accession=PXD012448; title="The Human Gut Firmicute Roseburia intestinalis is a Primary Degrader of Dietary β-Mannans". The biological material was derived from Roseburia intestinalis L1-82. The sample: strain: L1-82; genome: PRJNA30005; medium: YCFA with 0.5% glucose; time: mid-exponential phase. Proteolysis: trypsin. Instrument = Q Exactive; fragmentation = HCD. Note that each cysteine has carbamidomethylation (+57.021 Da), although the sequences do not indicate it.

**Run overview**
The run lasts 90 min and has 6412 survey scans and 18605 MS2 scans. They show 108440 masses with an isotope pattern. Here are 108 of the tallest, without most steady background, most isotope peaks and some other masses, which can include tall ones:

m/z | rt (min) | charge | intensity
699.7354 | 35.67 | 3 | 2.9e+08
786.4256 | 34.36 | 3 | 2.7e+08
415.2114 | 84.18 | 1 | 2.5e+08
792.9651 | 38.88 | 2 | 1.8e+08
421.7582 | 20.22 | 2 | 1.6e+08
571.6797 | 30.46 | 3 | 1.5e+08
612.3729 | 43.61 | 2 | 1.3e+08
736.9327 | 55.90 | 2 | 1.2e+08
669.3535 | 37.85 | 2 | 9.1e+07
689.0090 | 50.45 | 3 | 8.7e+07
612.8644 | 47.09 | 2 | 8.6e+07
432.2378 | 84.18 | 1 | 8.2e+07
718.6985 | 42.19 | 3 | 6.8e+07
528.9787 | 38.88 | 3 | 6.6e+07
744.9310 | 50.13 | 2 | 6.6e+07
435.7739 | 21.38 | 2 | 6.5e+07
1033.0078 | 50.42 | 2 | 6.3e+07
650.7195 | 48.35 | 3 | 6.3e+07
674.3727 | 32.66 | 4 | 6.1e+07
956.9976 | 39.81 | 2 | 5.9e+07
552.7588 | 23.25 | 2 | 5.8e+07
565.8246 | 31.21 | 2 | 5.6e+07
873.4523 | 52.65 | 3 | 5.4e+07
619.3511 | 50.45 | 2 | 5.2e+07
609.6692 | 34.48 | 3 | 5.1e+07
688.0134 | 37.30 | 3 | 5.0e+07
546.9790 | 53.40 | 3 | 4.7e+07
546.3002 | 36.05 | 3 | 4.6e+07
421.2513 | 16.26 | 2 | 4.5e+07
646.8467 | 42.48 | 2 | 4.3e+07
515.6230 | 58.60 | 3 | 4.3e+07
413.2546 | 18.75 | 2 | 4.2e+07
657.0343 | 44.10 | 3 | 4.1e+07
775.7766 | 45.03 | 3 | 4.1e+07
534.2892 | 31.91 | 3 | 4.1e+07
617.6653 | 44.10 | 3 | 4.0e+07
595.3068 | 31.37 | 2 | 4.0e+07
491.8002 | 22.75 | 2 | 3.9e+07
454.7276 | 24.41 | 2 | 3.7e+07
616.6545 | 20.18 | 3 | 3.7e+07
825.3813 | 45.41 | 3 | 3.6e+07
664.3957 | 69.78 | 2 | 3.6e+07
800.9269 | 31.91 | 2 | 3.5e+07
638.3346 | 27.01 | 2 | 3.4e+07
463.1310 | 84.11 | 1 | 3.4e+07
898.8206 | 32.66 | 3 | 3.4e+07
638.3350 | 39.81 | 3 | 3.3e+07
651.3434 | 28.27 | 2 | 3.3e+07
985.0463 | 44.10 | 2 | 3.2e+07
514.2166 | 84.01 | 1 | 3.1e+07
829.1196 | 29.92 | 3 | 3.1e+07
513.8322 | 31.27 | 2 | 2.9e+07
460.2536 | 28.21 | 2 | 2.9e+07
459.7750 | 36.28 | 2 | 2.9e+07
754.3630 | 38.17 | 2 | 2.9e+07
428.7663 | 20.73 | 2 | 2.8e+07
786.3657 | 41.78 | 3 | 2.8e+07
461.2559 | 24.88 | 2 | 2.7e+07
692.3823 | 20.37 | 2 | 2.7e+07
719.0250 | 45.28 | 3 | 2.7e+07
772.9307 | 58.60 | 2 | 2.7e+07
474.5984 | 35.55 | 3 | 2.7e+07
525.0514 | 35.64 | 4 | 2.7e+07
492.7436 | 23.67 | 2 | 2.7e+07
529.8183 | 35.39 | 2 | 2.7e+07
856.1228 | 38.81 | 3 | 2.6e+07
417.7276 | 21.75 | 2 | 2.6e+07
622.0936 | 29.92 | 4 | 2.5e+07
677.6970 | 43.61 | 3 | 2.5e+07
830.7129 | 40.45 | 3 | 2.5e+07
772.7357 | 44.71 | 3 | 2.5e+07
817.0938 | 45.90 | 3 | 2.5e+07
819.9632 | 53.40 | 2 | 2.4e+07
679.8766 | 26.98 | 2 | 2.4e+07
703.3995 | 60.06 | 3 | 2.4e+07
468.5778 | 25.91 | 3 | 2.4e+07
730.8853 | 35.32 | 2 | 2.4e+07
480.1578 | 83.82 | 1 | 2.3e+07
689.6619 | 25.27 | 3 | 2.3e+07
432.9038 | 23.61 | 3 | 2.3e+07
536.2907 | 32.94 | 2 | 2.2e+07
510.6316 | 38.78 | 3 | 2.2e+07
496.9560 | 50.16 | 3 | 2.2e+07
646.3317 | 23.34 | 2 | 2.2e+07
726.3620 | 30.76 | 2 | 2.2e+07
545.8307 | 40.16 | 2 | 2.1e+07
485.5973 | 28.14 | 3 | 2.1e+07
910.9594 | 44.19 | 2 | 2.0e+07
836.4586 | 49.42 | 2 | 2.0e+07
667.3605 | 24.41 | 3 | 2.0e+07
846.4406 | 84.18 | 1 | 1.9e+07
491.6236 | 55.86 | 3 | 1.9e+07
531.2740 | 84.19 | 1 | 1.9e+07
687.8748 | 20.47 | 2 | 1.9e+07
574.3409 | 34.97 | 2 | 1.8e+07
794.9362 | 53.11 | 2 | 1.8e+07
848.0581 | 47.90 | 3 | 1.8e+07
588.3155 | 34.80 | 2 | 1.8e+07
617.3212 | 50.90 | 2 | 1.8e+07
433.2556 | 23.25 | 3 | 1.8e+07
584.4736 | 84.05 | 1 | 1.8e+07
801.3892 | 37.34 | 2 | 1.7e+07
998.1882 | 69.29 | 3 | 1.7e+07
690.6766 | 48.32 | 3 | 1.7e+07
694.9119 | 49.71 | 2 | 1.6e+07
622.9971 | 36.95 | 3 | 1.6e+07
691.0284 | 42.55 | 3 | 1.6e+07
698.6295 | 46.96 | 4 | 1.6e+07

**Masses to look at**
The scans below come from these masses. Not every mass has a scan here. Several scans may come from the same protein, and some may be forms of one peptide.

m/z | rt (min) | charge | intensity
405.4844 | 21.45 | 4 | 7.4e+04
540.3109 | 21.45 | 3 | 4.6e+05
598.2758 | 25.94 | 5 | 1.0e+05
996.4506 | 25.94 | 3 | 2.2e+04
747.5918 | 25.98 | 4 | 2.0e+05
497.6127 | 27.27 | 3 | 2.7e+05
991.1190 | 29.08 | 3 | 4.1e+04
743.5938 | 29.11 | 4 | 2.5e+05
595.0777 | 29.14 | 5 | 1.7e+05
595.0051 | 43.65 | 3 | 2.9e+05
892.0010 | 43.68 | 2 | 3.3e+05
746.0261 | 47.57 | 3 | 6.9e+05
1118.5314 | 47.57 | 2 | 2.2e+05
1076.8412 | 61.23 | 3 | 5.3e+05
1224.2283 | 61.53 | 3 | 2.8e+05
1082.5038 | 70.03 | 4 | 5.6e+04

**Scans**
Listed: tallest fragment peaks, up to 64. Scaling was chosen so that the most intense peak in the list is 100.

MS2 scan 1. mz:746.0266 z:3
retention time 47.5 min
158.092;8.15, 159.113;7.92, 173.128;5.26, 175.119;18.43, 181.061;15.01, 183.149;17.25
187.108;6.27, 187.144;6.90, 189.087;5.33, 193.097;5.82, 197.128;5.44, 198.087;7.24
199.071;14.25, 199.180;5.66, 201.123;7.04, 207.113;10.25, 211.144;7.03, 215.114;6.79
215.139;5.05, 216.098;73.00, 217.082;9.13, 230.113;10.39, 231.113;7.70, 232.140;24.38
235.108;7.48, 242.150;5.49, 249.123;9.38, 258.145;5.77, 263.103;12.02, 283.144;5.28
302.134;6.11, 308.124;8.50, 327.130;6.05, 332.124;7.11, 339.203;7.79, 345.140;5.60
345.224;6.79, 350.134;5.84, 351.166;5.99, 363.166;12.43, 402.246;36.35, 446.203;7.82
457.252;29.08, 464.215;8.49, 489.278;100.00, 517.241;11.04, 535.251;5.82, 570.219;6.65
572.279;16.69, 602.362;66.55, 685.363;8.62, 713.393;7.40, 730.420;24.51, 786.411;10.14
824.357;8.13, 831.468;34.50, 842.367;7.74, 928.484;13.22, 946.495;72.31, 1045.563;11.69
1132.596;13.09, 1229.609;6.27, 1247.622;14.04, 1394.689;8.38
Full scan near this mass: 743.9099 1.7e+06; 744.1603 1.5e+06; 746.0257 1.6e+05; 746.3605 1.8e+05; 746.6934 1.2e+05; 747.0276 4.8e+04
Fragment ions:
158.092 y1-NH3
159.113 int(SV-CO)
173.128 int(IS-CO)
175.119 y1
187.108 int(SV)
189.087 int(DT-CO)
198.087 b2-H2O
199.071 b2-NH3
201.123 int(IS)
215.114 y2-NH3
216.098 b2
217.082 int(DT)
230.113 int(TQ)
231.113 int(FT-H2O)
232.140 y2
235.108 int(FD-CO)
242.150 int(QI)
249.123 int(FT)
258.145 int(ISG)
263.103 int(FD)
302.134 int(DSV)
308.124 int(SGY)
327.130 int(DTQ-H2O)
332.124 int(FDS-H2O)
345.140 int(DTQ)
345.224 y3
350.134 int(FDS)
363.166 b3
402.246 y4
446.203 b4-H2O
464.215 b4
489.278 y5
517.241 b5-H2O
535.251 b5
602.362 y6
713.393 y7-NH3
730.420 y7
824.357 b8-H2O
831.468 y8
842.367 b8
928.484 y9-H2O
946.495 y9
1045.563 y10
1132.596 y11
1229.609 y12-H2O
1247.622 y12
1394.689 y13
Assignment: SQFTASGYFDSVDTQISGLGR
Confidence: 99%
Protein: Cobalt chelatase (CbiK) (cbiK, C7GBL6)

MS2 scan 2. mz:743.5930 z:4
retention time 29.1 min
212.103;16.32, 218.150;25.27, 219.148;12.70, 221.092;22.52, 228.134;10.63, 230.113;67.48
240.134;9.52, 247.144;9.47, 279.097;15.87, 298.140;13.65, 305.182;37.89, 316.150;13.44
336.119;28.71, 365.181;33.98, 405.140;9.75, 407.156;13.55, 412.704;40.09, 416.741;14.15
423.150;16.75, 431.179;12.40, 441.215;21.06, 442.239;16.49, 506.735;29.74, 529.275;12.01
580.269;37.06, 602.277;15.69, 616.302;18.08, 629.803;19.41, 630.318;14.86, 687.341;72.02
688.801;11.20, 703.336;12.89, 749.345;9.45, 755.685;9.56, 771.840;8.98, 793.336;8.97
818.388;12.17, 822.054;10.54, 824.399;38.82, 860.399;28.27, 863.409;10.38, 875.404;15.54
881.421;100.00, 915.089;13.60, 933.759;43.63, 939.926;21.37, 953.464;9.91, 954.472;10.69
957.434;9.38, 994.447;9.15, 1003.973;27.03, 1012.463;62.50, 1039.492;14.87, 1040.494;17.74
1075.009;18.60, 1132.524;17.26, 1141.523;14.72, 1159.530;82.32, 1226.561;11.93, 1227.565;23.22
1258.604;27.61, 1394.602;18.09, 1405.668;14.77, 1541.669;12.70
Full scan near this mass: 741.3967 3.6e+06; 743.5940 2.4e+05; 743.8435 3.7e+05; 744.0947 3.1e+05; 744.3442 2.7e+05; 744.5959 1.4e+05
Fragment ions:
212.103 b3-H2O
218.150 y2
219.148 int(FV-CO)
221.092 int(GY)
230.113 b3
247.144 int(FV)
279.097 int(YD)
298.140 int(DSL-H2O)
305.182 y3
316.150 int(DSL)
336.119 int(GYD)
407.156 int(AGYD)
412.704 y8++
423.150 int(GYDS)
431.179 int(DSLD)
441.215 y9++
442.239 y4
506.735 y10++
529.275 y5
580.269 y11++
629.803 y12++
630.318 y6
687.341 y7
688.801 b14-H2O++
703.336 y13++
822.054 y24+++
824.399 y8
860.399 y25+++
863.409 y9-H2O
875.404 y17++
881.421 y9
933.759 y27+++
939.926 y18++
957.434 y28+++
994.447 y10-H2O
1003.973 y19++
1012.463 y10
1039.492 y20++
1075.009 y21++
1132.524 y22++
1141.523 y11-H2O
1159.530 y11
1258.604 y12
1394.602 b14
1405.668 y13
Assignment: TAGYDSLDAAKEDGTAFVFMGHGTSHSAK
Confidence: 99%
Protein: Cobalt chelatase (CbiK) (cbiK, C7GBL6)

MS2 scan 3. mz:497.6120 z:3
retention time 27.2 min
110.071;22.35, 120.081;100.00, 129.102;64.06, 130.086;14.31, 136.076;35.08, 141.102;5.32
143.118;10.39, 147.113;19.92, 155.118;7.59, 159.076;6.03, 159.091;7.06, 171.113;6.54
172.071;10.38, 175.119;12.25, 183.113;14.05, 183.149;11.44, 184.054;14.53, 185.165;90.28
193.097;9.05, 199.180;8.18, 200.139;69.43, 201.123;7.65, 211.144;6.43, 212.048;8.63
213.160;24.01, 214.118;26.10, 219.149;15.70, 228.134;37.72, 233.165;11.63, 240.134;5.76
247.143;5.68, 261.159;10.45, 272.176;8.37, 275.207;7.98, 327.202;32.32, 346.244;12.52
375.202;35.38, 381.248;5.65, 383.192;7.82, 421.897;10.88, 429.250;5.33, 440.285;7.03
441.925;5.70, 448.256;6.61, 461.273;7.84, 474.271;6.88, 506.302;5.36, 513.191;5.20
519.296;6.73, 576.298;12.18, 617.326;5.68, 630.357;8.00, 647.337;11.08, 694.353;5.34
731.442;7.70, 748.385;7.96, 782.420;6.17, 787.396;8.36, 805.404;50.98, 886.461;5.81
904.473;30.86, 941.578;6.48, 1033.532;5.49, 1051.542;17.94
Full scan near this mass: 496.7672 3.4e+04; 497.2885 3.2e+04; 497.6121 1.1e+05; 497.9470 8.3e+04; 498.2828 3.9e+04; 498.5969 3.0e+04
Fragment ions:
120.081 imm. F
129.102 y1-H2O
130.086 y1-NH3
147.113 y1
159.076 int(GT)
185.165 a2
200.139 int(AK)
213.160 b2
214.118 int(VN)
219.149 int(FV-CO)
228.134 int(NL)
233.165 int(LF-CO)
247.143 int(FV)
261.159 int(LF)
275.207 y2
327.202 b3
346.244 y3
375.202 int(NLF)
440.285 b4
461.273 y4
474.271 int(VNLF)
576.298 y5
647.337 y6
748.385 y7
787.396 y8-H2O
805.404 y8
886.461 y9-H2O
904.473 y9
1033.532 y10-H2O
1051.542 y10
Assignment: IVNLFVGTADDAKK
Confidence: 99%
Protein: Cobalt chelatase (CbiK) (cbiK, C7GBL6)

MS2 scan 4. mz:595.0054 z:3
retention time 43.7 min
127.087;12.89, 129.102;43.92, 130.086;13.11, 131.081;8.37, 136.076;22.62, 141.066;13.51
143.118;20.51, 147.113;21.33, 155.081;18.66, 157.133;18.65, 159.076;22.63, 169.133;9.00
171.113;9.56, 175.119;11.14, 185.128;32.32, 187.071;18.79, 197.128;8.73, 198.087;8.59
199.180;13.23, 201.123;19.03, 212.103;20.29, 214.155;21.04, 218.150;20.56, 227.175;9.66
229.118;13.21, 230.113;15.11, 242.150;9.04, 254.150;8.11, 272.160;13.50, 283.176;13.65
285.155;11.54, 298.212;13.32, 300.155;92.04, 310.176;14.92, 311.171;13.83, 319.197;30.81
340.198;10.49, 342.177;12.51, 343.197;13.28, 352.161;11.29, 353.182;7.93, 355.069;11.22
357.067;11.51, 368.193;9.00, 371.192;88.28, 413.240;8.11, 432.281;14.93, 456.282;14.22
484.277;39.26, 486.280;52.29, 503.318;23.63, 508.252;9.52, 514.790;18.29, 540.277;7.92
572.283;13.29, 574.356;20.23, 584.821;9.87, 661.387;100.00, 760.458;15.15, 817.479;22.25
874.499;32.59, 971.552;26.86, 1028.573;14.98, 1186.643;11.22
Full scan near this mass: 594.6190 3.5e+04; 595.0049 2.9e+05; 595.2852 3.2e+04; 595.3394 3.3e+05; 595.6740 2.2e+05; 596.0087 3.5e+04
Fragment ions:
127.087 int(GP-CO)
129.102 y1-H2O
130.086 y1-NH3
143.118 int(IG-CO)
147.113 y1
155.081 int(GP)
157.133 int(IA-CO)
159.076 a2
171.113 int(IG)
185.128 int(IA)
187.071 b2
199.180 int(II-CO)
201.123 y2-NH3
212.103 int(GPG)
218.150 y2
227.175 int(II)
229.118 int(DI)
230.113 int(SAA)
272.160 a3
298.212 int(IAI)
300.155 b3
311.171 int(PGGV)
319.197 y3
343.197 a4
353.182 b4-H2O
371.192 b4
413.240 int(DIAI)
432.281 y4
456.282 a5
484.277 b5
486.280 y11++
503.318 y5
514.790 y12++
574.356 y6
584.821 y14-H2O++
661.387 y7
760.458 y8
817.479 y9
874.499 y10
971.552 y11
1028.573 y12
1186.643 y14
Assignment: ADIAIIGTGPGGVSAALTAK
Confidence: 99%
Protein: Pyridine nucleotide-disulfide oxidoreductase (ROSINTL182_08874, C7GG14)

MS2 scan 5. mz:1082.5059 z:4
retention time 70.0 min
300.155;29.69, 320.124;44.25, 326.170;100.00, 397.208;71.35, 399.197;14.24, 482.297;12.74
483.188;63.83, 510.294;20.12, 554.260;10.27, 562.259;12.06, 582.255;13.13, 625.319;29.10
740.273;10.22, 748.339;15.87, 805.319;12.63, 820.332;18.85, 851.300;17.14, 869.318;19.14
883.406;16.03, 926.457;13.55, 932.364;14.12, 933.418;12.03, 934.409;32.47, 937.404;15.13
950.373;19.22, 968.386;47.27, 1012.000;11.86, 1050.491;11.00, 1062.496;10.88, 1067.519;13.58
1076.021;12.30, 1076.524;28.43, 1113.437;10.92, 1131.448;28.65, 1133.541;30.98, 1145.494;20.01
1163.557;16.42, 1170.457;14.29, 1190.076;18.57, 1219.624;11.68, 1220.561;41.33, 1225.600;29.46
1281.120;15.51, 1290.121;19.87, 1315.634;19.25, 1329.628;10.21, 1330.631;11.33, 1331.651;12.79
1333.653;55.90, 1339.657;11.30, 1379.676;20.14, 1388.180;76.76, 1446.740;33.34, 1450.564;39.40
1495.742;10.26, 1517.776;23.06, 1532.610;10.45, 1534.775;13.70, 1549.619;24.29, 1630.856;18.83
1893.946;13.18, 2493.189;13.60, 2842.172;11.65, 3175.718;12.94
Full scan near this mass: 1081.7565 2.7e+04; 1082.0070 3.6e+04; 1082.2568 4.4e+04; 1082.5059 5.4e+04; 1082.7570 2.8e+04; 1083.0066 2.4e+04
Fragment ions:
300.155 int(VEA)
320.124 int(GFD)
326.170 int(PVE)
397.208 int(PVEA)
399.197 y3
483.188 int(YGFD)
510.294 int(PVEAL)
562.259 y4
625.319 int(PVEALD)
740.273 b7
748.339 y5
851.300 b8-H2O
869.318 b8
934.409 y7
950.373 b9-H2O
968.386 b9
1062.496 y8
1067.519 y18-NH3++
1076.021 y18++
1076.524 y18++ isotope
1113.437 b10-H2O
1131.448 b10
1133.541 y19++
1163.557 y9
1170.457 b11-H2O
1190.076 y20++
1220.561 y10
1225.600 y21++
1281.120 y22-H2O++
1290.121 y22++
1315.634 y11-H2O
1330.631 y23-H2O++
1333.653 y11
1339.657 y23++
1379.676 y24-NH3++
1388.180 y24++
1446.740 y12
1450.564 b13
1517.776 y13
1549.619 b14
1630.856 y14
Assignment: YSDGTTDEVYGFDVPVEALDEEFDLAILGTKGEWYDHK isolated at M+3
Confidence: 99%
Protein: Cobalt chelatase (CbiK) (cbiK, C7GBL6)

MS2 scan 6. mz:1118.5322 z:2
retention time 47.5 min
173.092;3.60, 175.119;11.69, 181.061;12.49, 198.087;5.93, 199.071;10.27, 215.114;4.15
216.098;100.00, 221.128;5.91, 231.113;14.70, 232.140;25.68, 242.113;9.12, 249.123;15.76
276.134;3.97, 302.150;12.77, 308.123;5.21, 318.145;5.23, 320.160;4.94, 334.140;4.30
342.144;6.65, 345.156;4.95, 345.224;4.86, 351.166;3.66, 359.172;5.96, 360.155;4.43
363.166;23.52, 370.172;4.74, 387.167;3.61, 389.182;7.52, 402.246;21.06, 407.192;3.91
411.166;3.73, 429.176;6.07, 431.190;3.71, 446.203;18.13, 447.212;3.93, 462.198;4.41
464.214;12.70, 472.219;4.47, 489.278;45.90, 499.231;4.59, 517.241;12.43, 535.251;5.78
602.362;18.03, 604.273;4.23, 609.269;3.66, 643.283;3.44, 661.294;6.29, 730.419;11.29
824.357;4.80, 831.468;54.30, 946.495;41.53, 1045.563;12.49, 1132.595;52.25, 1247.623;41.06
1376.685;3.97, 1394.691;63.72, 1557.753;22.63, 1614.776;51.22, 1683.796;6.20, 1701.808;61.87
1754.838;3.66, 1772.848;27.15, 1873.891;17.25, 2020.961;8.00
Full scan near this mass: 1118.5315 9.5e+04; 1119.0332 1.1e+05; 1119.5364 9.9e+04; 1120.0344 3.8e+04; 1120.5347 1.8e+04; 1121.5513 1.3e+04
Same neutral mass as scan 1, at another charge and at about the same time. The peaks in common include that scan's y6, y7, y8, y9, y10, y11, y12 and y13.
Fragment ions:
173.092 int(TA)
175.119 y1
198.087 b2-H2O
199.071 b2-NH3
215.114 y2-NH3
216.098 b2
221.128 int(FT-CO)
231.113 int(FT-H2O)
232.140 y2
249.123 int(FT)
276.134 int(QF)
302.150 int(FTA-H2O)
308.123 int(SGY)
320.160 int(FTA)
345.156 b3-H2O
345.224 y3
363.166 b3
402.246 y4
407.192 int(FTAS)
446.203 b4-H2O
464.214 b4
489.278 y5
517.241 b5-H2O
535.251 b5
602.362 y6
604.273 b6-H2O
661.294 b7-H2O
730.419 y7
824.357 b8-H2O
831.468 y8
946.495 y9
1045.563 y10
1132.595 y11
1247.623 y12
1376.685 y13-H2O
1394.691 y13
1557.753 y14
1614.776 y15
1683.796 y16-H2O
1701.808 y16
1754.838 y17-H2O
1772.848 y17
1873.891 y18
2020.961 y19
Assignment: SQFTASGYFDSVDTQISGLGR
Confidence: 99%
Protein: Cobalt chelatase (CbiK) (cbiK, C7GBL6)

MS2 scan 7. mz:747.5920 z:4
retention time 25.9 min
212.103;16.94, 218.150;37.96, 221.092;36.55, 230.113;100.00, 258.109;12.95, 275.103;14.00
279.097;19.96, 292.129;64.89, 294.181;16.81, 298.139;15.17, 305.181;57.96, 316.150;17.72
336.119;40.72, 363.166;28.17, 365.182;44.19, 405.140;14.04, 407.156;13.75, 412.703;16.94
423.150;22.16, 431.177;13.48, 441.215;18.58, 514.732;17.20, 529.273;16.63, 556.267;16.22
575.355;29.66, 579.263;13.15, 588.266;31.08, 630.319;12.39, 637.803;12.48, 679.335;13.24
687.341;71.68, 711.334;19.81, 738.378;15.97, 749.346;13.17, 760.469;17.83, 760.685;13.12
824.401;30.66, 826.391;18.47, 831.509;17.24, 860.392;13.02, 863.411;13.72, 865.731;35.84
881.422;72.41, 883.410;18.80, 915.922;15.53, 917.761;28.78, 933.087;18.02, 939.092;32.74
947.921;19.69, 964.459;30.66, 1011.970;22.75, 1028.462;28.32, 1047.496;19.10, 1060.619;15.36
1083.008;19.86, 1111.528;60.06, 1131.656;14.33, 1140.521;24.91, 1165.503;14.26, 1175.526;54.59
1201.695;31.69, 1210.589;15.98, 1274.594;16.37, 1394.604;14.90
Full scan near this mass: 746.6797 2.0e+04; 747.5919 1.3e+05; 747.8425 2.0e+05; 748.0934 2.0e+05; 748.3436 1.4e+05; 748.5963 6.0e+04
Compared with scan 2, the neutral mass is about 16.00 Da heavier. Recurring here: scan 2's y3, y5, y6, y7, y8, y8++, y9 and y9++. Shifted by that mass, divided by the ion's charge: scan 2's y10 to 1028.462, y10++ to 514.732, y11 to 1175.526, y11++ to 588.266, y12 to 1274.594.
Fragment ions:
212.103 b3-H2O
218.150 y2
221.092 int(GY)
230.113 b3
258.109 int(DAA)
279.097 int(YD)
292.129 int(AGY)
298.139 int(DSL-H2O)
305.181 y3
316.150 int(DSL)
336.119 int(GYD)
407.156 int(AGYD)
412.703 y8++
423.150 int(GYDS)
431.177 int(DSLD)
441.215 y9++
514.732 y10++
529.273 y5
556.267 y11-CH4SO++
579.263 y11-H2O++
588.266 y11++
630.319 y6
637.803 y12++
679.335 y13-CH4SO++
687.341 y7
711.334 y13++
760.685 y22+++
824.401 y8
863.411 y9-H2O
865.731 y25+++
881.422 y9
883.410 y17++
915.922 y18-CH4SO++
939.092 y27+++
947.921 y18++
964.459 y10-CH4SO
1011.970 y19++
1028.462 y10
1047.496 y20++
1083.008 y21++
1111.528 y11-CH4SO
1140.521 y22++
1175.526 y11
1210.589 y12-CH4SO
1274.594 y12
1394.604 b14
Assignment: TAGYDSLDAAKEDGTAFVFM[Oxidation]GHGTSHSAK
Confidence: 99%
Protein: Cobalt chelatase (CbiK) (cbiK, C7GBL6)

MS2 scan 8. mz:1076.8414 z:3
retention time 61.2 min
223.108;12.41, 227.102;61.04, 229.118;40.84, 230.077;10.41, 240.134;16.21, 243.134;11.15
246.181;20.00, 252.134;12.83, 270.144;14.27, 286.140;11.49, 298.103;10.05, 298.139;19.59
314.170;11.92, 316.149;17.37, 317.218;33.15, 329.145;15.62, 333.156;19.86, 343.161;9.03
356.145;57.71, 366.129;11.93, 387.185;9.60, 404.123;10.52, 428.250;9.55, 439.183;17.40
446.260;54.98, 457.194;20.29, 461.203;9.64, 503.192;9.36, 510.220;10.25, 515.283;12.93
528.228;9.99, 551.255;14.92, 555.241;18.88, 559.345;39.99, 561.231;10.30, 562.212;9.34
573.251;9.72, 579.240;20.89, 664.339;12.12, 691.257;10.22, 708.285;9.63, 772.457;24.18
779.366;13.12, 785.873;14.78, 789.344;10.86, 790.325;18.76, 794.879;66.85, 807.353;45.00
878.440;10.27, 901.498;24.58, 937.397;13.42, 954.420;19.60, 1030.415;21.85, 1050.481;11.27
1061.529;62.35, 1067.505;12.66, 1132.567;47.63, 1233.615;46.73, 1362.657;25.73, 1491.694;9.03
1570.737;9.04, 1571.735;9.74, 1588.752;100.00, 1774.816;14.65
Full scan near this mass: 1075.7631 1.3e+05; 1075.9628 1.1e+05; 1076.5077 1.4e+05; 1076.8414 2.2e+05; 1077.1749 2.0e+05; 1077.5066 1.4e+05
Fragment ions:
227.102 int(EP)
229.118 b2
230.077 int(DN)
243.134 int(IE)
246.181 y2
286.140 int(VEG)
298.139 b3-H2O
314.170 int(IEA)
316.149 b3
317.218 y3
329.145 int(DNV)
343.161 int(ENV)
356.145 int(EPE)
366.129 int(SYD)
387.185 int(GTVE)
404.123 int(CEN)
428.250 y4-H2O
446.260 y4
457.194 int(PEET)
461.203 b4-H2O
503.192 int(CENV)
528.228 int(PEETA)
559.345 y5
691.257 b6-NH3
708.285 b6
772.457 y7
785.873 y14-H2O++
789.344 b7-H2O
790.325 b7-NH3
794.879 y14++
807.353 b7
901.498 y8
937.397 b8-NH3
954.420 b8
1050.481 b9-NH3
1061.529 y9
1067.505 b9
1132.567 y10
1233.615 y11
1362.657 y12
1491.694 y13
1570.737 y14-H2O
1571.735 y14-NH3
1588.752 y14
1774.816 y16
Assignment: DLSYDNVFIGTVEGEPEETACENVIEAVK isolated at M+1
Confidence: 99%
Protein: Cobalt chelatase (CbiK) (cbiK, C7GBL6)

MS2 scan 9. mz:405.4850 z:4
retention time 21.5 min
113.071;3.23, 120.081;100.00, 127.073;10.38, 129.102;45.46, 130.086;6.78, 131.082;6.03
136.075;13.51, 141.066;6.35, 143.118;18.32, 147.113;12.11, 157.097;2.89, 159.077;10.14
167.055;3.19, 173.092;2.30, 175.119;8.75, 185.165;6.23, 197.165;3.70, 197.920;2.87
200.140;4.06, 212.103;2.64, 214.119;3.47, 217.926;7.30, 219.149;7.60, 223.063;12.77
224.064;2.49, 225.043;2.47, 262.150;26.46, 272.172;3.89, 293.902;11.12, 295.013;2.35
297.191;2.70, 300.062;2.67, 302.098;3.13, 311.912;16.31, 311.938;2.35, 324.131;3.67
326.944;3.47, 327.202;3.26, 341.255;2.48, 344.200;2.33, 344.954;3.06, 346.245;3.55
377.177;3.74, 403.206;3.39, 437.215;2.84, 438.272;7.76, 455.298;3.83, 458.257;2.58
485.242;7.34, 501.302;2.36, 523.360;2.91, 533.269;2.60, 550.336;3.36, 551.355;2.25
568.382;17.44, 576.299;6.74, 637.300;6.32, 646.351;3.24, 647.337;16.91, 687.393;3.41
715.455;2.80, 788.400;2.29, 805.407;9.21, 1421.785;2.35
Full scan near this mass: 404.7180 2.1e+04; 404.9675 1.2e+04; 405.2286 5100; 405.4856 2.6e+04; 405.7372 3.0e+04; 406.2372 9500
Against scan 3, this peptide measures about 128.10 Da heavier. Shared peaks include that scan's y1, y3, y5, y6 and y8. Moved by the same mass: scan 3's b2 to 341.255 (b3 here), b3 to 455.298 (b4 here), b4 to 568.382 (b5 here).
Fragment ions:
120.081 imm. F
129.102 y1-H2O
130.086 y1-NH3
147.113 y1
219.149 b4-H2O++
302.098 int(ADD)
327.202 int(IVN)
341.255 b3
346.245 y3
403.206 y8++
438.272 b4-NH3
455.298 b4
551.355 b5-NH3
568.382 b5
576.299 y5
647.337 y6
715.455 b6
805.407 y8
Assignment: KIVNLFVGTADDAKK
Confidence: 99%
Protein: Cobalt chelatase (CbiK) (cbiK, C7GBL6)

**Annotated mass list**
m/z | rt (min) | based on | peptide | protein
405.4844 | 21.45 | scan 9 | KIVNLFVGTADDAKK | cbiK
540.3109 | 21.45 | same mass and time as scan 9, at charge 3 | KIVNLFVGTADDAKK | cbiK
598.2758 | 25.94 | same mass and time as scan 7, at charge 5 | TAGYDSLDAAKEDGTAFVFM[Oxidation]GHGTSHSAK | cbiK
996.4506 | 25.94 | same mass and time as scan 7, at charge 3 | TAGYDSLDAAKEDGTAFVFM[Oxidation]GHGTSHSAK | cbiK
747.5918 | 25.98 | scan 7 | TAGYDSLDAAKEDGTAFVFM[Oxidation]GHGTSHSAK | cbiK
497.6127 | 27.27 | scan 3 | IVNLFVGTADDAKK | cbiK
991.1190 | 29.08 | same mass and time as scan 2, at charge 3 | TAGYDSLDAAKEDGTAFVFMGHGTSHSAK | cbiK
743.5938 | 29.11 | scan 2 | TAGYDSLDAAKEDGTAFVFMGHGTSHSAK | cbiK
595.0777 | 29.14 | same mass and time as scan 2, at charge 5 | TAGYDSLDAAKEDGTAFVFMGHGTSHSAK | cbiK
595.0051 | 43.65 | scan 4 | ADIAIIGTGPGGVSAALTAK | Pyridine nucleotide-disulfide oxidoreductase (C7GG14)
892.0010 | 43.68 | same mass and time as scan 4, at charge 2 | ADIAIIGTGPGGVSAALTAK | Pyridine nucleotide-disulfide oxidoreductase (C7GG14)
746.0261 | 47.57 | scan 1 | SQFTASGYFDSVDTQISGLGR | cbiK
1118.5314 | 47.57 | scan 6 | SQFTASGYFDSVDTQISGLGR | cbiK
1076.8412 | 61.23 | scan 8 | DLSYDNVFIGTVEGEPEETACENVIEAVK isolated at M+1 | cbiK
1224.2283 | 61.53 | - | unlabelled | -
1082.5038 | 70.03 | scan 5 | YSDGTTDEVYGFDVPVEALDEEFDLAILGTKGEWYDHK isolated at M+3 | cbiK

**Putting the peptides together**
- Scans 1, 2, 3, 5, 6, 7, 8 and 9: 6 peptides of Cobalt chelatase (CbiK) (cbiK, C7GBL6). These scans cover residues 283-311, 323-351, 385-405, 485-499 and 514-551 of its 562 residues.